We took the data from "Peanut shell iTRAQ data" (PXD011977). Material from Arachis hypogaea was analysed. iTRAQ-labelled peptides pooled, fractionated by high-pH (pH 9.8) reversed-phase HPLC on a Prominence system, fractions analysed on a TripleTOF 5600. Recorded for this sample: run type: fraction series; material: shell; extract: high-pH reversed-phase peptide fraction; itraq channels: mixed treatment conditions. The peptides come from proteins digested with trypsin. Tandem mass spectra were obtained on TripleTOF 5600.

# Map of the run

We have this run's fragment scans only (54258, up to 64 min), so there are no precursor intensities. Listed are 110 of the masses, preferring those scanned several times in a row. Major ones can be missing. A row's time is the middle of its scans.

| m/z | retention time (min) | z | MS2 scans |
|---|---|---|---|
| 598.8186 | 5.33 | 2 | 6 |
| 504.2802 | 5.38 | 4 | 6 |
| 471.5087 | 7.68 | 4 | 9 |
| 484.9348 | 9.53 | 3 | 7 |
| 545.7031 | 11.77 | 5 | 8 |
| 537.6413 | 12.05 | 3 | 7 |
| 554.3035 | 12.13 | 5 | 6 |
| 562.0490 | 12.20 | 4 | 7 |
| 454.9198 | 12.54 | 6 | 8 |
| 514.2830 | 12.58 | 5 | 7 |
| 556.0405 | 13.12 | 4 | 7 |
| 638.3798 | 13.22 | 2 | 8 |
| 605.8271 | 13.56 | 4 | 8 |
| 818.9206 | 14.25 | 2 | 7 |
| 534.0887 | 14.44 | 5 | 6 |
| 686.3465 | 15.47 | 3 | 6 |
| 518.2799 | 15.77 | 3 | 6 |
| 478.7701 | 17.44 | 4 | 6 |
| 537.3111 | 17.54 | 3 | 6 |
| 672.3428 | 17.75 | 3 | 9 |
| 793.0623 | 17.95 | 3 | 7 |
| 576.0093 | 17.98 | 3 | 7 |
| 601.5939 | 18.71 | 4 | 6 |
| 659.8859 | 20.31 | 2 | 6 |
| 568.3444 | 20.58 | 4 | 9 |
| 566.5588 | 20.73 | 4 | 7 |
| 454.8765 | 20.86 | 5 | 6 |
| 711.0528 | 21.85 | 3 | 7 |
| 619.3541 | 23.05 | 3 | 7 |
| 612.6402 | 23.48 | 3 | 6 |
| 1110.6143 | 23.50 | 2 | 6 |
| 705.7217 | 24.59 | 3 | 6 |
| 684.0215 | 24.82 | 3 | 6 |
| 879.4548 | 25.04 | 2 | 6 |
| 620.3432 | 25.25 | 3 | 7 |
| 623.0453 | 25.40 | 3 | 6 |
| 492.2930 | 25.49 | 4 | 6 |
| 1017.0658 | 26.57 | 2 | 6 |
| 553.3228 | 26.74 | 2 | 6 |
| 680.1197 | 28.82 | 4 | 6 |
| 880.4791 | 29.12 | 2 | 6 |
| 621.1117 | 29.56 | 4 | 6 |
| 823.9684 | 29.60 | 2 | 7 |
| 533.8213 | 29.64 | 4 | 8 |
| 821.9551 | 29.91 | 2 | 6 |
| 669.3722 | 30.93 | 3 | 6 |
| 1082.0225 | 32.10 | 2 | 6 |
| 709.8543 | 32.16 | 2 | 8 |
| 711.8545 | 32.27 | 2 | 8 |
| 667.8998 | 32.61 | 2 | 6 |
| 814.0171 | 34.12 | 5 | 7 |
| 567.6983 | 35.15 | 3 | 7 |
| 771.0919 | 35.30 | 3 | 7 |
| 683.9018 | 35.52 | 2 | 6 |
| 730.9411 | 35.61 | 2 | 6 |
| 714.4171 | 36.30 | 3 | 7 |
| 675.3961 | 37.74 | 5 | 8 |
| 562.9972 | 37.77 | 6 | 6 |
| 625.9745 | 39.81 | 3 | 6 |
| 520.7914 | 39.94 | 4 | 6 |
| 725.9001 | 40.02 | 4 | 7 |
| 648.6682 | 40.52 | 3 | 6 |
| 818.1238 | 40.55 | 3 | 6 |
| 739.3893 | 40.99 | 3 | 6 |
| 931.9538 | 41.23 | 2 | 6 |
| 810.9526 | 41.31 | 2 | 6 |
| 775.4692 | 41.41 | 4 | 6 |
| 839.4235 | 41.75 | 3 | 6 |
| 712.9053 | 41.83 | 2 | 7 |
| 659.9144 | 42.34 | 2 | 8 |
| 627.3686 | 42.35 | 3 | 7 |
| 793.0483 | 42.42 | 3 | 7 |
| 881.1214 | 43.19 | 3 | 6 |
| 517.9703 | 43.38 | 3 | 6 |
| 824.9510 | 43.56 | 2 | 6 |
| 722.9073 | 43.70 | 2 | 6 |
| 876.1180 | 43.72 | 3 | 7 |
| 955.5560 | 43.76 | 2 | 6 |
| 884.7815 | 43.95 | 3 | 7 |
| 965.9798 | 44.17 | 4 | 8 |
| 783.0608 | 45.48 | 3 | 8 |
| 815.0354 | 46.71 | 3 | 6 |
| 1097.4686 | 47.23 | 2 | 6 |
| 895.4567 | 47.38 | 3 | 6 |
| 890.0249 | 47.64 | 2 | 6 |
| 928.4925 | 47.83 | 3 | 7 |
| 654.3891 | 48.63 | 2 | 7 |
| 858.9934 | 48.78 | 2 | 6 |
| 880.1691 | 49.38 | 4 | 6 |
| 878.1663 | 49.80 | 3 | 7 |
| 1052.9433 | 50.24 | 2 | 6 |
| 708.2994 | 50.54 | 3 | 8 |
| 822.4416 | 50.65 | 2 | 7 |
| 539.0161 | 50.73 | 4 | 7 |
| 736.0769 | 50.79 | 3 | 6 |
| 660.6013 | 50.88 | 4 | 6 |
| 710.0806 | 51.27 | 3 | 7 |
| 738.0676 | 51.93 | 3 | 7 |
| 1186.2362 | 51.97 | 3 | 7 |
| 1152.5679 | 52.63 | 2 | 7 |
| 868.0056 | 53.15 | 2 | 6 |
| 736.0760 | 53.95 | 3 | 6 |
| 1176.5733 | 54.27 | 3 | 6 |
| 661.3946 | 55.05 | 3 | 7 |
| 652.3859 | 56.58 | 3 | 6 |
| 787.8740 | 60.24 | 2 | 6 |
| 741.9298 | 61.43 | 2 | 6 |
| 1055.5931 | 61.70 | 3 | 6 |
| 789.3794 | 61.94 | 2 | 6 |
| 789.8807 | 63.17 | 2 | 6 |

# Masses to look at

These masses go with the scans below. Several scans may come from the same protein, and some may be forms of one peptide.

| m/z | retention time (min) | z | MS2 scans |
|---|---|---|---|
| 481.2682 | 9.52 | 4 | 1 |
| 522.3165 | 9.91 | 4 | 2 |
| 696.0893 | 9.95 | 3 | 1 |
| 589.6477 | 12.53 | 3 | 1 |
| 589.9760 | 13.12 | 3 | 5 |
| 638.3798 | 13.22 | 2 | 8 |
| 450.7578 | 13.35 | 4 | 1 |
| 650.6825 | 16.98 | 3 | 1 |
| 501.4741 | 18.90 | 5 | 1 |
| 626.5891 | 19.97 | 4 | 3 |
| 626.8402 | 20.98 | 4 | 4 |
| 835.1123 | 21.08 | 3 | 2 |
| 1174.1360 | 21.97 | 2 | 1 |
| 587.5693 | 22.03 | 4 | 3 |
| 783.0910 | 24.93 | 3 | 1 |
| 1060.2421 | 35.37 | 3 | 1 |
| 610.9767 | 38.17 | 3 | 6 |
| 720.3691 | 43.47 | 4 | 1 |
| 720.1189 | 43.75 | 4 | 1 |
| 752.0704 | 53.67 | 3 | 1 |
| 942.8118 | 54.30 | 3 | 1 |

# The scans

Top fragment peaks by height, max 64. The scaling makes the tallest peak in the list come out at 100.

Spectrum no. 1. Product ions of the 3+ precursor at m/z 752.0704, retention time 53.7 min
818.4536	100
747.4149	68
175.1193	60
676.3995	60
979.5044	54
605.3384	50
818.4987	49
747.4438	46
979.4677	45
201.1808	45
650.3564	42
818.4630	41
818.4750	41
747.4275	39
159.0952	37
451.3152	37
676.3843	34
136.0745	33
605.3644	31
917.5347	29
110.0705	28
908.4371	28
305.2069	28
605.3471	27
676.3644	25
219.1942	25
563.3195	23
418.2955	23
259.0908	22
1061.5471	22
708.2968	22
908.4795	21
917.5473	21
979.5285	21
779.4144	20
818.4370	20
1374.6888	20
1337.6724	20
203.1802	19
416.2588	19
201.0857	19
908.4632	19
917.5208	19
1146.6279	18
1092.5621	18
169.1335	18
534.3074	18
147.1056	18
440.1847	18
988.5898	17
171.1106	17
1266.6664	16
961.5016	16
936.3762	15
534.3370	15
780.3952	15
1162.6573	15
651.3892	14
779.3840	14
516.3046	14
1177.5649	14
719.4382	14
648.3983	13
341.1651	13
First choice: (+304.21)-TQAAAAVASSIAEESFGAIR
Match confidence: confident, 99%
Alternative assignments: none close
Peak identities: y1 (175.1193); y4 (416.2588); y5 (563.3195); y6 (650.3564); y7 (779.4144); y8 (908.4371); y9 (979.4677); y10 (1092.5621); y13 (1337.6724); b3 (605.3644); b4 (676.3995); b5 (747.4275); b6 (818.4630); b7 (917.5347); b8 (988.5898); b10 (1162.6573); b2-H2O (516.3046); a4 (648.3983); a5 (719.4382)

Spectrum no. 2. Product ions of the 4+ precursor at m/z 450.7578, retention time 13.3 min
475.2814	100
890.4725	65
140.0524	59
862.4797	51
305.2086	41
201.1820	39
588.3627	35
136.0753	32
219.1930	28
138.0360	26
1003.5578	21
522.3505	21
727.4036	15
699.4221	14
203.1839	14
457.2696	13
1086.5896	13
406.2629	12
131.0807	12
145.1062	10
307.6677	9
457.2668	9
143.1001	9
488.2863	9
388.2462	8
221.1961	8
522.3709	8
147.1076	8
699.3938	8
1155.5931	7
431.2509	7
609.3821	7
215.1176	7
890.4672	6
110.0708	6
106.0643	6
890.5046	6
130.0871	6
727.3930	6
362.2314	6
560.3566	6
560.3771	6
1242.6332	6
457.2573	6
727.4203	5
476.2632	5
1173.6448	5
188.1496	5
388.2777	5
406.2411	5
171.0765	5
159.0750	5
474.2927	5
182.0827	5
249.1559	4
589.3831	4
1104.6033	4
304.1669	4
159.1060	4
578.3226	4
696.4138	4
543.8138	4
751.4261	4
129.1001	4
First choice: unassigned

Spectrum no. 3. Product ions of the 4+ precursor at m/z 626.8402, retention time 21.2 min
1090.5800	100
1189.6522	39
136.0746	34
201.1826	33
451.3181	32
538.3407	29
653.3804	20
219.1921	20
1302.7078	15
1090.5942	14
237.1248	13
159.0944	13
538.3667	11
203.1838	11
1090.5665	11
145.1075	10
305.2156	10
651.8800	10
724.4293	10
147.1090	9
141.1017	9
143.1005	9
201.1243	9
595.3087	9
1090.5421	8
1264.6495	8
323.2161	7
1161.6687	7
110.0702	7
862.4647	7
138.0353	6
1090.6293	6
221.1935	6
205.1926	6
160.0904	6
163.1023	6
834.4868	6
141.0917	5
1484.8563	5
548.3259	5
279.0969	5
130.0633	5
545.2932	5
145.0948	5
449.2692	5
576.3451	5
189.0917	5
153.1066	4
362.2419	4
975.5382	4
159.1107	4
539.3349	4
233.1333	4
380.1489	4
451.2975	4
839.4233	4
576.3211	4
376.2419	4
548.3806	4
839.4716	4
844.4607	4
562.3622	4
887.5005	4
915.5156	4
First choice: (+304.21)-RDGQTLN(+0.98)VLVTYDAN(+0.98)SK(+304.21)
Match confidence: fairly confident, 95%
Alternative assignments: none close
Peak identities: y1 (451.3181); y2 (538.3407); y3 (653.3804); b2 (576.3451); b5 (862.4647); b6 (975.5382); b7 (1090.5800); b8 (1189.6522); b9 (1302.7078); b9++ (651.8800); b5-H2O (844.4607); b11-H2O (1484.8563); internal VT (201.1243); internal YD (279.0969); imm Y (136.0746)

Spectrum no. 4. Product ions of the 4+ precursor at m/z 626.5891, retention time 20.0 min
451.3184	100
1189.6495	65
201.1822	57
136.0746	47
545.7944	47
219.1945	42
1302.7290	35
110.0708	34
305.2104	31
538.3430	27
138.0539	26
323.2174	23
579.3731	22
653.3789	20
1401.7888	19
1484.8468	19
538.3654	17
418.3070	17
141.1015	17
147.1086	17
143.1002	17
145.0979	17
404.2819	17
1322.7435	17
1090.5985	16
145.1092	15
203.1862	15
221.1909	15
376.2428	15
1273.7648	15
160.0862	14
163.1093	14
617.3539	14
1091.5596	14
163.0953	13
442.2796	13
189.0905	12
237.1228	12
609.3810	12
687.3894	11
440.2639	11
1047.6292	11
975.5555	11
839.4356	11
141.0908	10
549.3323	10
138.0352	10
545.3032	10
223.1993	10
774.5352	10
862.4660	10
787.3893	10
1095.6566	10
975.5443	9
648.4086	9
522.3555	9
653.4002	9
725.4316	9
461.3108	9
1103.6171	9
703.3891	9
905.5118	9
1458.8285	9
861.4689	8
First choice: (+304.21)-RN(+0.98)GQTLN(+0.98)VLVTYDANSK(+304.21)
Match confidence: fairly confident, 90%
Alternative assignments: none close
Peak identities: y1 (451.3184); y2 (538.3430); b1 (461.3108); b5 (862.4660); b6 (975.5555); b7 (1090.5985); b7++ (545.7944); b8 (1189.6495); b9 (1302.7290); b10 (1401.7888); b11-H2O (1484.8468); imm Y (136.0746); intact tag (305.2104)

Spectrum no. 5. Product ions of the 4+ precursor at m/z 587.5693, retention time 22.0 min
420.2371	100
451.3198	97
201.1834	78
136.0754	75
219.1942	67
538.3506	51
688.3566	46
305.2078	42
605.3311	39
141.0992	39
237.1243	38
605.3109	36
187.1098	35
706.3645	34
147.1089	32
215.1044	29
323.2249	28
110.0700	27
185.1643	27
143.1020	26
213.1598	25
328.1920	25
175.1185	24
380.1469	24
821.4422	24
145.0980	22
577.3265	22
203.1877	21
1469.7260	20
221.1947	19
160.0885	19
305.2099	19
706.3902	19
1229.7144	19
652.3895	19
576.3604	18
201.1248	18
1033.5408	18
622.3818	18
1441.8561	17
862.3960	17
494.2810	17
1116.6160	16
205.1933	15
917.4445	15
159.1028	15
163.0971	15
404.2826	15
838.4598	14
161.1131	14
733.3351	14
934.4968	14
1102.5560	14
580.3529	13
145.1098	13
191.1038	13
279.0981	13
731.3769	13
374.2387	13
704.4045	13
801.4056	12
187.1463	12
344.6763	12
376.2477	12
First choice: (+304.21)-N(+0.98)GQTLN(+0.98)VLVTYDANSK(+304.21)
Match confidence: confident, 98%
Alternative assignments: none close
Peak identities: y1 (451.3198); y2 (538.3506); y3 (652.3895); y5 (838.4598); y7 (1102.5560); y12++ (821.4422); b1 (420.2371); b3 (605.3109); b4 (706.3645); b6 (934.4968); b7 (1033.5408); y4-NH3 (706.3902); b4-H2O (688.3566); b6-NH3 (917.4445); a3 (577.3265); imm Y (136.0754); intact tag (305.2099)

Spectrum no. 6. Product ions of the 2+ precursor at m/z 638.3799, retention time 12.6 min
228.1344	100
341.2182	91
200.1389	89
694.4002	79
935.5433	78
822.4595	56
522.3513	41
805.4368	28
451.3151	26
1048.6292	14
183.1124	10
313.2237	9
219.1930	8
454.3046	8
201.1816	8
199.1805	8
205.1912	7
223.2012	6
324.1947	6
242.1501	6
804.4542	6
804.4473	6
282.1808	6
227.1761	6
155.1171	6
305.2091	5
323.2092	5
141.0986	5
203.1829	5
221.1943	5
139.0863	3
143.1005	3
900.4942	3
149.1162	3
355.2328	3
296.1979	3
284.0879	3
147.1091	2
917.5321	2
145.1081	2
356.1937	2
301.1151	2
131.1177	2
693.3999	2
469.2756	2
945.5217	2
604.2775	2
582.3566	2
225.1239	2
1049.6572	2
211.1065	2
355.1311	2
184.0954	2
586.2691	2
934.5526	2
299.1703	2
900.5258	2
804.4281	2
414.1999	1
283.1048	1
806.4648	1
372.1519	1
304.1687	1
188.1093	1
First choice: NLILQGDAK(+304.21)
Match confidence: confident, 99%
Alternative assignments: none close
Peak identities: y1 (451.3151); y2 (522.3513); y4 (694.4002); y5 (822.4595); y6 (935.5433); y7 (1048.6292); b2 (228.1344); b3 (341.2182); b4 (454.3046); b5 (582.3566); y5-H2O (804.4542); y5-NH3 (805.4368); y6-H2O (917.5321); b2-NH3 (211.1065); b3-H2O (323.2092); b3-NH3 (324.1947); a2 (200.1389); a3 (313.2237); internal LI-CO (199.1805); internal LI (227.1761); internal LQ (242.1501); internal LQG (299.1703); internal QGD (301.1151); internal ILQ (355.2328); internal QGDA (372.1519); internal LQGD (414.1999); intact tag (305.2091)

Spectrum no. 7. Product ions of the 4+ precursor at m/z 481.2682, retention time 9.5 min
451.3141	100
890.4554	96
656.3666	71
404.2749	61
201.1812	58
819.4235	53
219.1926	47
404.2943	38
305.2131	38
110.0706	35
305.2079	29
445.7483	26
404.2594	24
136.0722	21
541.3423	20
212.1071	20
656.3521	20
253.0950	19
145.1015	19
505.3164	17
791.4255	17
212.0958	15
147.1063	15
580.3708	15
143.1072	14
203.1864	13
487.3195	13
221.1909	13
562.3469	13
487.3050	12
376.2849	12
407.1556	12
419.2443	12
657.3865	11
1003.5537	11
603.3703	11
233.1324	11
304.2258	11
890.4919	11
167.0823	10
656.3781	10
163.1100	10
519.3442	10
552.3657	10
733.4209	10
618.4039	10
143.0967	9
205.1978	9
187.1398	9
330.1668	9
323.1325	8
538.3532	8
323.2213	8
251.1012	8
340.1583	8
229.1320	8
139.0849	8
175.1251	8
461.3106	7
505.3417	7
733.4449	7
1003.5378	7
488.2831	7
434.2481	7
First choice: (+304.21)-VHDYAIPNQEK(+304.21)
Match confidence: confident, 99%
Alternative assignments: none close
Peak identities: y1 (451.3141); y2 (580.3708); b1 (404.2749); b2 (541.3423); b3 (656.3666); b4 (819.4235); b5 (890.4554); b6 (1003.5537); y2-H2O (562.3469); a1 (376.2849); internal PNQ (340.1583); imm H (110.0706); intact tag (305.2131)

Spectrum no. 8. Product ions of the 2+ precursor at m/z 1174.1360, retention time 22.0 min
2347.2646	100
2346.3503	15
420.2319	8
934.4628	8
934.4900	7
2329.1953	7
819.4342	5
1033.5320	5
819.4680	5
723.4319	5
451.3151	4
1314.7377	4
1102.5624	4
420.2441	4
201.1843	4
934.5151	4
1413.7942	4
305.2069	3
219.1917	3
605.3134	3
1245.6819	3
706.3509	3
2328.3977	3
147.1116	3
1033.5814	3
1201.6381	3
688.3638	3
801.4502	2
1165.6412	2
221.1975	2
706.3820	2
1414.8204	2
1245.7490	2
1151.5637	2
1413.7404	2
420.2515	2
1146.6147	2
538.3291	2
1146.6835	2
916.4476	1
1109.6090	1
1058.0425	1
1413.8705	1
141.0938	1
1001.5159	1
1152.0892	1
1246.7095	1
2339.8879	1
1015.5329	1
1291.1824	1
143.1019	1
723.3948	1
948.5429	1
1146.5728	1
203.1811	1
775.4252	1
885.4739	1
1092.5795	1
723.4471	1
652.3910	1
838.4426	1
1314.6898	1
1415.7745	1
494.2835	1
Same neutral mass as scan 5, at another charge and at about the same time. The peaks in common include scan 5's b1, b3, b6, b7, y1, y3, y5 and y7.
First choice: (+304.21)-N(+0.98)GQTLN(+0.98)VLVTYDANSK(+304.21)
Match confidence: confident, 99%
Alternative assignments: none close
Peak identities: y1 (451.3151); y3 (652.3910); y4 (723.4319); y5 (838.4426); y6 (1001.5159); y7 (1102.5624); y8 (1201.6381); y9 (1314.7377); y10 (1413.7942); b1 (420.2441); b3 (605.3134); b6 (934.4900); b7 (1033.5320); b8 (1146.6147); b9 (1245.6819); b4-H2O (688.3638); b5-H2O (801.4502); b7-H2O (1015.5329); parent-NH3++ (1165.6412)

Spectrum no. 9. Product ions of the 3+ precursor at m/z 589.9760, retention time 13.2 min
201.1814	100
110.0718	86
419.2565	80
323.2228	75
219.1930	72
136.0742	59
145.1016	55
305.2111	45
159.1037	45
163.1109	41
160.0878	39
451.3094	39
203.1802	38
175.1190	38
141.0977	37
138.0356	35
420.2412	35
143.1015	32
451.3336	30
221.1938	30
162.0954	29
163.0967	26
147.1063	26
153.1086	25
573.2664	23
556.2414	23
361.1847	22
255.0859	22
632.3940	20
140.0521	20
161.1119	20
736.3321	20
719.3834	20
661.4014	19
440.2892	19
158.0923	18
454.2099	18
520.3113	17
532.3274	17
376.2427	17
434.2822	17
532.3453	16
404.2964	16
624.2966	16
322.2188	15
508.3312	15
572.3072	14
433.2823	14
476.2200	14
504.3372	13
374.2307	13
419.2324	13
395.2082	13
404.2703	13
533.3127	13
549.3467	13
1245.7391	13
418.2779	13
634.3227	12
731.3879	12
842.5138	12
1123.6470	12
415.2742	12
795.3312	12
First choice: (+304.21)-NLQVTATYPDGQ(+0.98)R
Match confidence: confident, 98%
Alternative assignments: none close
Peak identities: y1 (175.1190); y3 (361.1847); y4 (476.2200); y5 (573.2664); y6 (736.3321); b1 (419.2565); b2 (532.3453); y1-NH3 (158.0923); y5-NH3 (556.2414); b5-H2O (842.5138); a2 (504.3372); a3 (632.3940); imm Y (136.0742)

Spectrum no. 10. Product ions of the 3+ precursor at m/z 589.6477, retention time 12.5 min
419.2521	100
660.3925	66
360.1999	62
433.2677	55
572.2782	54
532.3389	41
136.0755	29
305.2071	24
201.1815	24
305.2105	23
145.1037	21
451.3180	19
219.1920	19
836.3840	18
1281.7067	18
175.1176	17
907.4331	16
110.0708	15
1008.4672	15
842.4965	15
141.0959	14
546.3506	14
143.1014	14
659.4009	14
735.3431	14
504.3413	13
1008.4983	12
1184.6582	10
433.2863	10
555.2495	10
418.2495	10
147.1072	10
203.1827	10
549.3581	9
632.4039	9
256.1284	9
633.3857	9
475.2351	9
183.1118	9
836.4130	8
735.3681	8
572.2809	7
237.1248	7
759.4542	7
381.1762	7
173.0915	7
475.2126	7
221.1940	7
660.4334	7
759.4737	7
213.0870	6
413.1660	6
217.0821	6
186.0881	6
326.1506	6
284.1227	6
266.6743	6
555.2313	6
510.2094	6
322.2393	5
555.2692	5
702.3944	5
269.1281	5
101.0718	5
Compared with scan 9, this peptide measures about 0.98 Da lighter. Shared peaks include scan 9's b1, b2 and y1. Shifted by that mass: scan 9's y3 to 360.1999, y4 to 475.2351, y5 to 572.2782, y6 to 735.3431.
First choice: (+304.21)-NLQVTATYPDGQR
Match confidence: confident, 99%
Alternative assignments: none close
Peak identities: y1 (175.1176); y3 (360.1999); y4 (475.2351); y5 (572.2782); y6 (735.3431); y7 (836.3840); y8 (907.4331); y9 (1008.4672); b1 (419.2521); b2 (532.3389); b3 (660.3925); b4 (759.4737); y5-NH3 (555.2495); b5-H2O (842.4965); a2 (504.3413); a3 (632.4039); internal TA (173.0915); internal GQ (186.0881); internal PD (213.0870); imm Q (101.0718); imm Y (136.0755); intact tag (305.2105)

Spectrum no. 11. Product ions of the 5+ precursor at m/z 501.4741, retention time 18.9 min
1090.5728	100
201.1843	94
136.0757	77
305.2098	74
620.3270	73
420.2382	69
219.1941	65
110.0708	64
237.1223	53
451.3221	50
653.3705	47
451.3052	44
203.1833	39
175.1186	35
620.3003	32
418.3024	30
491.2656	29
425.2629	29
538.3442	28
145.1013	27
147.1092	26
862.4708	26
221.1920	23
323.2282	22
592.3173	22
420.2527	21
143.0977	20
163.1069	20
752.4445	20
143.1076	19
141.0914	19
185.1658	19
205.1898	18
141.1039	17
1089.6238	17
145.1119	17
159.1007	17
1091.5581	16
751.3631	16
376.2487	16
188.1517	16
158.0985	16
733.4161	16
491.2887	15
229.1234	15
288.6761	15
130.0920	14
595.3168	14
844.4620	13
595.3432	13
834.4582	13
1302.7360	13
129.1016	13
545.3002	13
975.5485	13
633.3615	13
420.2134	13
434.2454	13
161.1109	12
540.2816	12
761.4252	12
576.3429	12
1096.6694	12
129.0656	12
First choice: (+304.21)-R(+0.98)NGQTLN(+0.98)VLVTYDANSK(+304.21)
Match confidence: tentative, 40%
Alternative assignments: (+304.21)-R(+0.98)NGQTLNVLVTYDAN(+0.98)SK(+304.21) - doubtful, 30%; (+304.21)-RN(+0.98)GQTLN(+0.98)VLVTYDANSK(+304.21) - doubtful, 15%; (+304.21)-RN(+0.98)GQTLNVLVTYDAN(+0.98)SK(+304.21) - doubtful, 10%
Peak identities, taking the likeliest candidate: y1 (451.3221); y2 (538.3442); b2 (576.3429); b2++ (288.6761); b3 (633.3615); b4 (761.4252); b5 (862.4708); b6 (975.5485); b7 (1090.5728); b8++ (595.3168); b9 (1302.7360); y8-H2O++ (592.3173); b5-H2O (844.4620); imm Y (136.0757)

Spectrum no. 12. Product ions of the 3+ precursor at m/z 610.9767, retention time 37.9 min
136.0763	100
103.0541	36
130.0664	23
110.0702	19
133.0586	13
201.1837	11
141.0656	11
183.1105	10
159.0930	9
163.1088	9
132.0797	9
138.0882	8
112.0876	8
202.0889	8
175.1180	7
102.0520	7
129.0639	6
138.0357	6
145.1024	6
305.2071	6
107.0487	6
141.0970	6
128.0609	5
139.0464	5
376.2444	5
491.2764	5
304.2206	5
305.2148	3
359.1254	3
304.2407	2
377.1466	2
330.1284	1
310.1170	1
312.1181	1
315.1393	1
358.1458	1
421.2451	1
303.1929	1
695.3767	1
First choice: none found

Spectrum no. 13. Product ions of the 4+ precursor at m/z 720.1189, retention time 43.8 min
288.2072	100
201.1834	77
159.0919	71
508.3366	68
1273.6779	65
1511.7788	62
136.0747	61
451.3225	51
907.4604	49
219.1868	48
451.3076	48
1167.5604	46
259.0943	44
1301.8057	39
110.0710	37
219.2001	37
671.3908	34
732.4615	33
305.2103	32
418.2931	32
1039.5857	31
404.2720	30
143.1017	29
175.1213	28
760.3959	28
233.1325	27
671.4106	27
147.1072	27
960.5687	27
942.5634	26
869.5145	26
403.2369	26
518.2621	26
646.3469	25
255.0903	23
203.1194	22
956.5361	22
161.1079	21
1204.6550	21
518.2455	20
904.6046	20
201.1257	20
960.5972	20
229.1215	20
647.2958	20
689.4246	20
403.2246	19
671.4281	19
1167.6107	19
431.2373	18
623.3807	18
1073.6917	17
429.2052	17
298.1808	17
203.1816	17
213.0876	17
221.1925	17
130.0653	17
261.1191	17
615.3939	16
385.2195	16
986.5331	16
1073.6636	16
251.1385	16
First choice: (+304.21)-LQSVHSTFSYGVTPYFLENDIR
Match confidence: fairly confident, 90%
Alternative assignments: none close
Peak identities: y1 (175.1213); y2 (288.2072); y3 (403.2246); b1 (418.2931); b4 (732.4615); b5 (869.5145); b6 (956.5361); b8 (1204.6550); b9++ (646.3469); b11 (1511.7788); y3-H2O (385.2195); b7-H2O (1039.5857); b9-H2O (1273.6779); imm H (110.0710); imm Y (136.0747); intact tag (305.2103)

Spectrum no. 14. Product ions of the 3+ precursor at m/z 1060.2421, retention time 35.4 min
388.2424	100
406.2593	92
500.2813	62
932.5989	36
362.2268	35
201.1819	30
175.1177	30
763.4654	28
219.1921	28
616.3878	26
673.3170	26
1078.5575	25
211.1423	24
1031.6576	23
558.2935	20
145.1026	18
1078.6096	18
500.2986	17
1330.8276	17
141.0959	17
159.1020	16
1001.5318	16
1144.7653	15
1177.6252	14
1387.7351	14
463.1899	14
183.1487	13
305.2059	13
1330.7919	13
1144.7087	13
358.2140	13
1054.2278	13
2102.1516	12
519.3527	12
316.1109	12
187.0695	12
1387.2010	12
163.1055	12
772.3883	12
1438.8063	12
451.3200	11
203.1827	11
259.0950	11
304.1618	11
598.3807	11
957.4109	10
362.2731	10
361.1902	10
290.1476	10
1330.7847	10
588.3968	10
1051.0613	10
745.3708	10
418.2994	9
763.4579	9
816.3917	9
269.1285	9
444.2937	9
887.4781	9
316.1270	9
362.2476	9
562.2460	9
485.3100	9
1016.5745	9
First choice: (+304.21)-TPIFAEDVLGGEEGEGELVK(+304.21)PVER
Match confidence: fairly confident, 90%
Alternative assignments: none close
Peak identities: y1 (175.1177); y2 (304.1618); y4 (500.2813); y5 (932.5989); y6 (1031.6576); y7 (1144.7087); y9 (1330.7919); y16++ (1001.5318); y17++ (1051.0613); y23++ (1387.2010); b1 (406.2593); b3 (616.3878); b4 (763.4654); b7 (1078.5575); b8 (1177.6252); b2-H2O (485.3100); b3-H2O (598.3807); a3 (588.3968); parent-H2O+++ (1054.2278); internal AED (316.1109); internal PIFAED (673.3170)

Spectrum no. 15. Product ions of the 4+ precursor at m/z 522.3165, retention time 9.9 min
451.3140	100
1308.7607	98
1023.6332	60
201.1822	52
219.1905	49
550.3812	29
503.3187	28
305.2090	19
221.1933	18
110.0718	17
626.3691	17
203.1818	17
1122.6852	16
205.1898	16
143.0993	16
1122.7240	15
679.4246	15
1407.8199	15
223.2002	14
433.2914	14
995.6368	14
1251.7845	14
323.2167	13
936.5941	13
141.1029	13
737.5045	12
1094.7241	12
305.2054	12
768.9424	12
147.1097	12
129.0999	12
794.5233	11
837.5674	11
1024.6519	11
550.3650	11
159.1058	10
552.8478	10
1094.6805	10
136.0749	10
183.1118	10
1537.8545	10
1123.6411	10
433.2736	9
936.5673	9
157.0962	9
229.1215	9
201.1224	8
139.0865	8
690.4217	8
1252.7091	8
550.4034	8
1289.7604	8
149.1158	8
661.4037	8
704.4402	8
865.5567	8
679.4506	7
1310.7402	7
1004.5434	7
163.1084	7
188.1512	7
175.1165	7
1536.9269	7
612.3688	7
First choice: (+304.21)-K(+304.21)GAASVEGVEVK(+304.21)
Match confidence: confident, 99%
Alternative assignments: none close
Peak identities: y1 (451.3140); y2 (550.3812); y3 (679.4246); b1 (737.5045); b2 (794.5233); b3 (865.5567); b3++ (433.2914); b4 (936.5941); b5 (1023.6332); b6 (1122.7240); b7++ (626.3691); b8 (1308.7607); b9 (1407.8199); b10++ (768.9424); y3-H2O (661.4037); b5-H2O++ (503.3187); b6-H2O++ (552.8478); a3 (837.5674); a5 (995.6368); internal GV-CO (129.0999); internal GV (157.0962); intact tag (305.2090)

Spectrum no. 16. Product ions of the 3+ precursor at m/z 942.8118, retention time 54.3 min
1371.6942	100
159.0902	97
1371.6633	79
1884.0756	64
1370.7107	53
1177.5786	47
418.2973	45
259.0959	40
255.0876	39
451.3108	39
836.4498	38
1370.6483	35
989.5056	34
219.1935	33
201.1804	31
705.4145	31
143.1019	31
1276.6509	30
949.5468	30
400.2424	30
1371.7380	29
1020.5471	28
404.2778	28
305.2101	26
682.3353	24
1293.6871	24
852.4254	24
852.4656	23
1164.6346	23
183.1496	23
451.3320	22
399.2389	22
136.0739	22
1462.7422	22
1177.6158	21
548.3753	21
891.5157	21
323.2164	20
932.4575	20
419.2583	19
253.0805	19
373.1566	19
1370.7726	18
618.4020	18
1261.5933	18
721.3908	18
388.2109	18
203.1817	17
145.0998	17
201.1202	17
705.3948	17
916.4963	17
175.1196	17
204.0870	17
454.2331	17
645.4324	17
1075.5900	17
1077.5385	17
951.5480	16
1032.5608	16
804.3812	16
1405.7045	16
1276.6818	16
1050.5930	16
First choice: (+304.21)-IGTEMLTNEAGEVTSHLQGMFTR
Match confidence: confident, 99%
Alternative assignments: none close
Peak identities: y1 (175.1196); y7 (852.4254); y8 (989.5056); y10 (1177.5786); y11 (1276.6509); y12 (1405.7045); y13 (1462.7422); b1 (418.2973); b4 (705.4145); b5 (836.4498); b6 (949.5468); b7 (1050.5930); b8 (1164.6346); b9 (1293.6871); b7-H2O (1032.5608); a3 (548.3753)

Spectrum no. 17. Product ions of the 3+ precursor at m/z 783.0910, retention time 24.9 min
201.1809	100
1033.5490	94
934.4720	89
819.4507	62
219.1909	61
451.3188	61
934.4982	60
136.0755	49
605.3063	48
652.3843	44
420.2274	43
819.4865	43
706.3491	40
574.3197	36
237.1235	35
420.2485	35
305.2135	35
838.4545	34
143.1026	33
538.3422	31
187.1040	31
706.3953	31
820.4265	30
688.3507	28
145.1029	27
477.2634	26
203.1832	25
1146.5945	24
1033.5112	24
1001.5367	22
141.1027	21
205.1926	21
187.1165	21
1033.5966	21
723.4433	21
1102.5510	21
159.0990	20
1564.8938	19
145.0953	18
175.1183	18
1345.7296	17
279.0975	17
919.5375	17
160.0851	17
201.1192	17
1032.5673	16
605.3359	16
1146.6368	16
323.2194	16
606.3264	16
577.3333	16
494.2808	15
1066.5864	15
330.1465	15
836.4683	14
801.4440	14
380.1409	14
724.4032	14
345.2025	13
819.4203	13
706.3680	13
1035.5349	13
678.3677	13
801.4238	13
The same neutral mass as scan 5, in a different charge state, but 3 min later. Shared peaks include scan 5's b4, b7, y1, y2, y3, y5 and y7.
First choice: (+304.21)-N(+0.98)GQTLN(+0.98)VLVTYDANSK(+304.21)
Match confidence: confident, 99%
Alternative assignments: none close
Peak identities: y1 (451.3188); y2 (538.3422); y3 (652.3843); y4 (723.4433); y5 (838.4545); y6 (1001.5367); y7 (1102.5510); b2 (477.2634); b4 (706.3680); b5 (819.4507); b6 (934.4720); b7 (1033.5490); b8 (1146.6368); y4-NH3 (706.3953); b4-H2O (688.3507); b5-H2O (801.4440); a3 (577.3333); imm Y (136.0755); intact tag (305.2135)

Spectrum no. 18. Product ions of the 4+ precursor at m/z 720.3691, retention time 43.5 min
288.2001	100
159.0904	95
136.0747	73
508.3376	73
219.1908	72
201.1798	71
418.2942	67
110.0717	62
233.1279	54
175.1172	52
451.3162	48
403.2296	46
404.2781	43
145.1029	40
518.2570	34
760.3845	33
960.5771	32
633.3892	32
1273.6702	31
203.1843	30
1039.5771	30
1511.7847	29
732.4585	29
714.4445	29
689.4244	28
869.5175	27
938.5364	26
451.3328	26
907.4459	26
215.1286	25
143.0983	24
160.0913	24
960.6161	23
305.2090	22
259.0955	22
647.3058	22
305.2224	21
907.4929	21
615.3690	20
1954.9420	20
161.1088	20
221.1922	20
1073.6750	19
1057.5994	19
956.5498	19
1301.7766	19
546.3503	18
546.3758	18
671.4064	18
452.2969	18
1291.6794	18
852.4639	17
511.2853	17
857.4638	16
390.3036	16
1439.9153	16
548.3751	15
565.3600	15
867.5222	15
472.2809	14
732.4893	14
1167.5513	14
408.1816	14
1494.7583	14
Against scan 13, this peptide measures about 1.00 Da heavier. The peaks in common include that scan's b1, b4, b5, b6, b11, y1, y2 and y3.
First choice: (+304.21)-LQSVHSTFSYGVTPYFLEN(+0.98)DIR
Match confidence: confident, 99%
Alternative assignments: none close
Peak identities: y1 (175.1172); y2 (288.2001); y3 (403.2296); y4 (518.2570); y5 (647.3058); y6 (760.3845); y7 (907.4459); y9 (1167.5513); b1 (418.2942); b2 (546.3503); b3 (633.3892); b4 (732.4585); b5 (869.5175); b6 (956.5498); b7 (1057.5994); b9 (1291.6794); b11 (1511.7847); b3-H2O (615.3690); b4-H2O (714.4445); b6-H2O (938.5364); b7-H2O (1039.5771); b9-H2O (1273.6702); b11-NH3 (1494.7583); a1 (390.3036); imm H (110.0717); imm Y (136.0747)

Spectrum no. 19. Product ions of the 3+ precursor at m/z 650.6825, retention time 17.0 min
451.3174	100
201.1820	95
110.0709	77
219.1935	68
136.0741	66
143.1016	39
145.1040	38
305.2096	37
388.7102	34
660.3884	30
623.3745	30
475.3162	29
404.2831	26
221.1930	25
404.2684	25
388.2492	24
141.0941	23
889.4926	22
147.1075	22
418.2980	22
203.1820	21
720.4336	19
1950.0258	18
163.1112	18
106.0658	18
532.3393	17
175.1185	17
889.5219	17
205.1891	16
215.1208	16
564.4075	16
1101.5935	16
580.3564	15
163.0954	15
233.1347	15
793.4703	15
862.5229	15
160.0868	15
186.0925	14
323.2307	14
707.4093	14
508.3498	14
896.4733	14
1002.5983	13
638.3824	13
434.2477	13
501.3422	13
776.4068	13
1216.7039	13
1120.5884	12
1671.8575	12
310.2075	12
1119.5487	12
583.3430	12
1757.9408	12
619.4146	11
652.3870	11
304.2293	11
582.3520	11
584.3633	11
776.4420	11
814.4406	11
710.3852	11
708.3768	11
First choice: (+304.21)-VAGQAGSDEFVMK(+304.21) via the M+3 peak
Match confidence: fairly confident, 90%
Alternative assignments: none close
Peak identities: y1 (451.3174); y2 (582.3520); b1 (404.2831); b2 (475.3162); b3 (532.3393); b4 (660.3884); b9 (1119.5487); intact tag (305.2096)

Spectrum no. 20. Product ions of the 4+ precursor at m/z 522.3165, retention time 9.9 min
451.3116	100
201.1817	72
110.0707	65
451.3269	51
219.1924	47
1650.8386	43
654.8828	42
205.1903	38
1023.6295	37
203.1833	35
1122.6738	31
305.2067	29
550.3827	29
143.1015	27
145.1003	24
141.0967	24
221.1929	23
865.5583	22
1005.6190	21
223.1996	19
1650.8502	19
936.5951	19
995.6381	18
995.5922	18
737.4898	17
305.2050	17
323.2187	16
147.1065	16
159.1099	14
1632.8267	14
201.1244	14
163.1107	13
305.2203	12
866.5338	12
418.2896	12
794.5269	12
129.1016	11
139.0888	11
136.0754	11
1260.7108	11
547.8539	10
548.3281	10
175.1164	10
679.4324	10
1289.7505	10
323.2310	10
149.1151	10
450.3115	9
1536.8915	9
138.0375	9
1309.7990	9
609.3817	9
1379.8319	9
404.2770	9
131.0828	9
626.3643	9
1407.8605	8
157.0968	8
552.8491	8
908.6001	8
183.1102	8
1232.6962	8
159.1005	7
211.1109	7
Same precursor as scan 15 and at about the same time. Shared peaks include scan 15's b2, b3, b4, b5, b7++, y1, y2 and y3.
First choice: (+304.21)-K(+304.21)GAASVEGVEVK(+304.21)
Match confidence: confident, 99%
Alternative assignments: none close
Peak identities: y1 (451.3116); y2 (550.3827); y3 (679.4324); b2 (794.5269); b3 (865.5583); b4 (936.5951); b5 (1023.6295); b7++ (626.3643); b8++ (654.8828); b9 (1407.8605); b10 (1536.8915); b5-H2O (1005.6190); b6-H2O++ (552.8491); a4 (908.6001); a5 (995.6381); a9 (1379.8319)

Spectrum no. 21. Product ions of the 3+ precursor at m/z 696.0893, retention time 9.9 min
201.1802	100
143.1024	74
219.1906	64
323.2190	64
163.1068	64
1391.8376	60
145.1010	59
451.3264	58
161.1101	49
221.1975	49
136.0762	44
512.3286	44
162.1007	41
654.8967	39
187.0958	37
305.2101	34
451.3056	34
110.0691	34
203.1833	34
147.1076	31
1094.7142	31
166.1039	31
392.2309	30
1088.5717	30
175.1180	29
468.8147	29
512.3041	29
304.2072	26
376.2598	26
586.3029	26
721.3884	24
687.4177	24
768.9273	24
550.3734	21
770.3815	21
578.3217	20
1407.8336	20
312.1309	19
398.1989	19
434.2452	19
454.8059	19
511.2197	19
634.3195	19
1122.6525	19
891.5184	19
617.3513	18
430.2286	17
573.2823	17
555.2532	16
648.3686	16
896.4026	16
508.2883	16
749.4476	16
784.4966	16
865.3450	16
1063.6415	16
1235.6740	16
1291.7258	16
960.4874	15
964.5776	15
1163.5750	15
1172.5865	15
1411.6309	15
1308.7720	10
First choice: (+304.21)-K(+304.21)GAASVEGVEVK(+304.21)
Match confidence: fairly confident, 90%
Alternative assignments: none close
Peak identities: y1 (451.3264); y6 (964.5776); y7 (1063.6415); b4++ (468.8147); b5++ (512.3286); b8 (1308.7720); b8++ (654.8967); b9 (1407.8336); b8-NH3 (1291.7258)

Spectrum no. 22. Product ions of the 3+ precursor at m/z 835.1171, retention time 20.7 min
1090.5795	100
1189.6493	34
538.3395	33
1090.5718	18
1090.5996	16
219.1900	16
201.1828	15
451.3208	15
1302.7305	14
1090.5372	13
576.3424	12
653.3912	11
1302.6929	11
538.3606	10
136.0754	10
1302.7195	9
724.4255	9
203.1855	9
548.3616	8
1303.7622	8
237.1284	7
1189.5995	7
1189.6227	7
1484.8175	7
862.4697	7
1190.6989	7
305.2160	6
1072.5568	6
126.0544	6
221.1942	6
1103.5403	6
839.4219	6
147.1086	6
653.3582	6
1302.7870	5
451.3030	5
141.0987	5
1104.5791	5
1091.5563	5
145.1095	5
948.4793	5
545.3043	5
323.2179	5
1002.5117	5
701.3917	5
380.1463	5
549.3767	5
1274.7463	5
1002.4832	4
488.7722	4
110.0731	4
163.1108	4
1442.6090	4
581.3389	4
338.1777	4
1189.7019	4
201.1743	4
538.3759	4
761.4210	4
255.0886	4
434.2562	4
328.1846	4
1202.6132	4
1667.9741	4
Compared with scan 3, this peptide measures about 1.00 Da lighter. Recurring here: scan 3's b2, b5, b7, b8, b9 and y1.
First choice: (+304.21)-RDGQTLN(+0.98)VLVTYDANSK(+304.21)
Match confidence: leaning, 70%
Alternative assignments: (+304.21)-RDGQTLNVLVTYDAN(+0.98)SK(+304.21) - doubtful, 20%
Peak identities, taking the likeliest candidate: y1 (451.3208); b2 (576.3424); b4 (761.4210); b5 (862.4697); b7 (1090.5795); b8 (1189.6493); b9 (1302.7305); a9 (1274.7463); internal LN(+0.98)V (328.1846); internal TYD (380.1463); imm Y (136.0754)

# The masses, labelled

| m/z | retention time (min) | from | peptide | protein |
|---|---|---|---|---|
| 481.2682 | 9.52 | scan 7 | (+304.21)-VHDYAIPNQEK(+304.21) | Uncharacterized protein (A0A444YWX2) |
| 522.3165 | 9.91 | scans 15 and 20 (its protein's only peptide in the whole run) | (+304.21)-K(+304.21)GAASVEGVEVK(+304.21) | NAD(P)H dehydrogenase (quinone) (A0A444Y536) (rests on one peptide) |
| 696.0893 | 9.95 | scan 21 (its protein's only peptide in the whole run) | (+304.21)-K(+304.21)GAASVEGVEVK(+304.21) | NAD(P)H dehydrogenase (quinone) (A0A444Y536) (rests on one peptide) |
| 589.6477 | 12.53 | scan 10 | (+304.21)-NLQVTATYPDGQR | Legume lectin domain-containing protein (A0A445BCR7) |
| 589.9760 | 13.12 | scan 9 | (+304.21)-NLQVTATYPDGQ(+0.98)R | Legume lectin domain-containing protein (A0A445BCR7) |
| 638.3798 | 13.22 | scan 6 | NLILQGDAK(+304.21) | Legume lectin domain-containing protein (A0A445BCR7) |
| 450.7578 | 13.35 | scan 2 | not assigned | - |
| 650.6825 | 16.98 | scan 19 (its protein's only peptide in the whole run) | (+304.21)-VAGQAGSDEFVMK(+304.21) via the M+3 peak | K Homology domain-containing protein (A0A444YVT5) (rests on one peptide) |
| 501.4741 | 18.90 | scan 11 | (+304.21)-R(+0.98)NGQTLN(+0.98)VLVTYDANSK(+304.21) (site uncertain) | a variant or close relative of Legume lectin domain-containing protein (A0A445BCR7) |
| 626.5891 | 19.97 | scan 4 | (+304.21)-RN(+0.98)GQTLN(+0.98)VLVTYDANSK(+304.21) | a variant or close relative of Legume lectin domain-containing protein (A0A445BCR7) |
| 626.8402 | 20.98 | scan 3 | (+304.21)-RDGQTLN(+0.98)VLVTYDAN(+0.98)SK(+304.21) | Legume lectin domain-containing protein (A0A445BCR7) |
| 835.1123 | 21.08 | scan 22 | (+304.21)-RDGQTLN(+0.98)VLVTYDANSK(+304.21) (site uncertain) | Legume lectin domain-containing protein (A0A445BCR7) |
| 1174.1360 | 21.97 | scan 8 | (+304.21)-N(+0.98)GQTLN(+0.98)VLVTYDANSK(+304.21) | a variant or close relative of Legume lectin domain-containing protein (A0A445BCR7) |
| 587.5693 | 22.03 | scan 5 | (+304.21)-N(+0.98)GQTLN(+0.98)VLVTYDANSK(+304.21) | a variant or close relative of Legume lectin domain-containing protein (A0A445BCR7) |
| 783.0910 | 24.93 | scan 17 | (+304.21)-N(+0.98)GQTLN(+0.98)VLVTYDANSK(+304.21) | a variant or close relative of Legume lectin domain-containing protein (A0A445BCR7) |
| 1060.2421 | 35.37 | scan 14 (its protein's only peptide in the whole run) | (+304.21)-TPIFAEDVLGGEEGEGELVK(+304.21)PVER | ER membrane protein complex subunit 10 (A0A444ZQW5) (rests on one peptide) |
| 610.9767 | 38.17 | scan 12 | not assigned | - |
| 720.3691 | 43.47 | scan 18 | (+304.21)-LQSVHSTFSYGVTPYFLEN(+0.98)DIR | Uncharacterized protein (A0A444YWX2) |
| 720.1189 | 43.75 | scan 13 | (+304.21)-LQSVHSTFSYGVTPYFLENDIR | Uncharacterized protein (A0A444YWX2) |
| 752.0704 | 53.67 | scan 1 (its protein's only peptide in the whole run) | (+304.21)-TQAAAAVASSIAEESFGAIR | ABC transporter B family member (A0A445AZ78) (rests on one peptide) |
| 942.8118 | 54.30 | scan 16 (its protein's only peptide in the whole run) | (+304.21)-IGTEMLTNEAGEVTSHLQGMFTR | Flap endonuclease 1 (A0A6B9VA63) (rests on one peptide) |

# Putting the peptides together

- Scans 3, 4, 5, 6, 8, 9, 10, 11, 17 and 22: 5 peptides of Legume lectin domain-containing protein (Ahy_A09g041438, A0A445BCR7) or of its close relatives.
- Scans 7, 13 and 18: 2 peptides of Uncharacterized protein (Ahy_B05g073762, A0A444YWX2). These scans cover residues 154-175 and 263-273 of its 362 residues.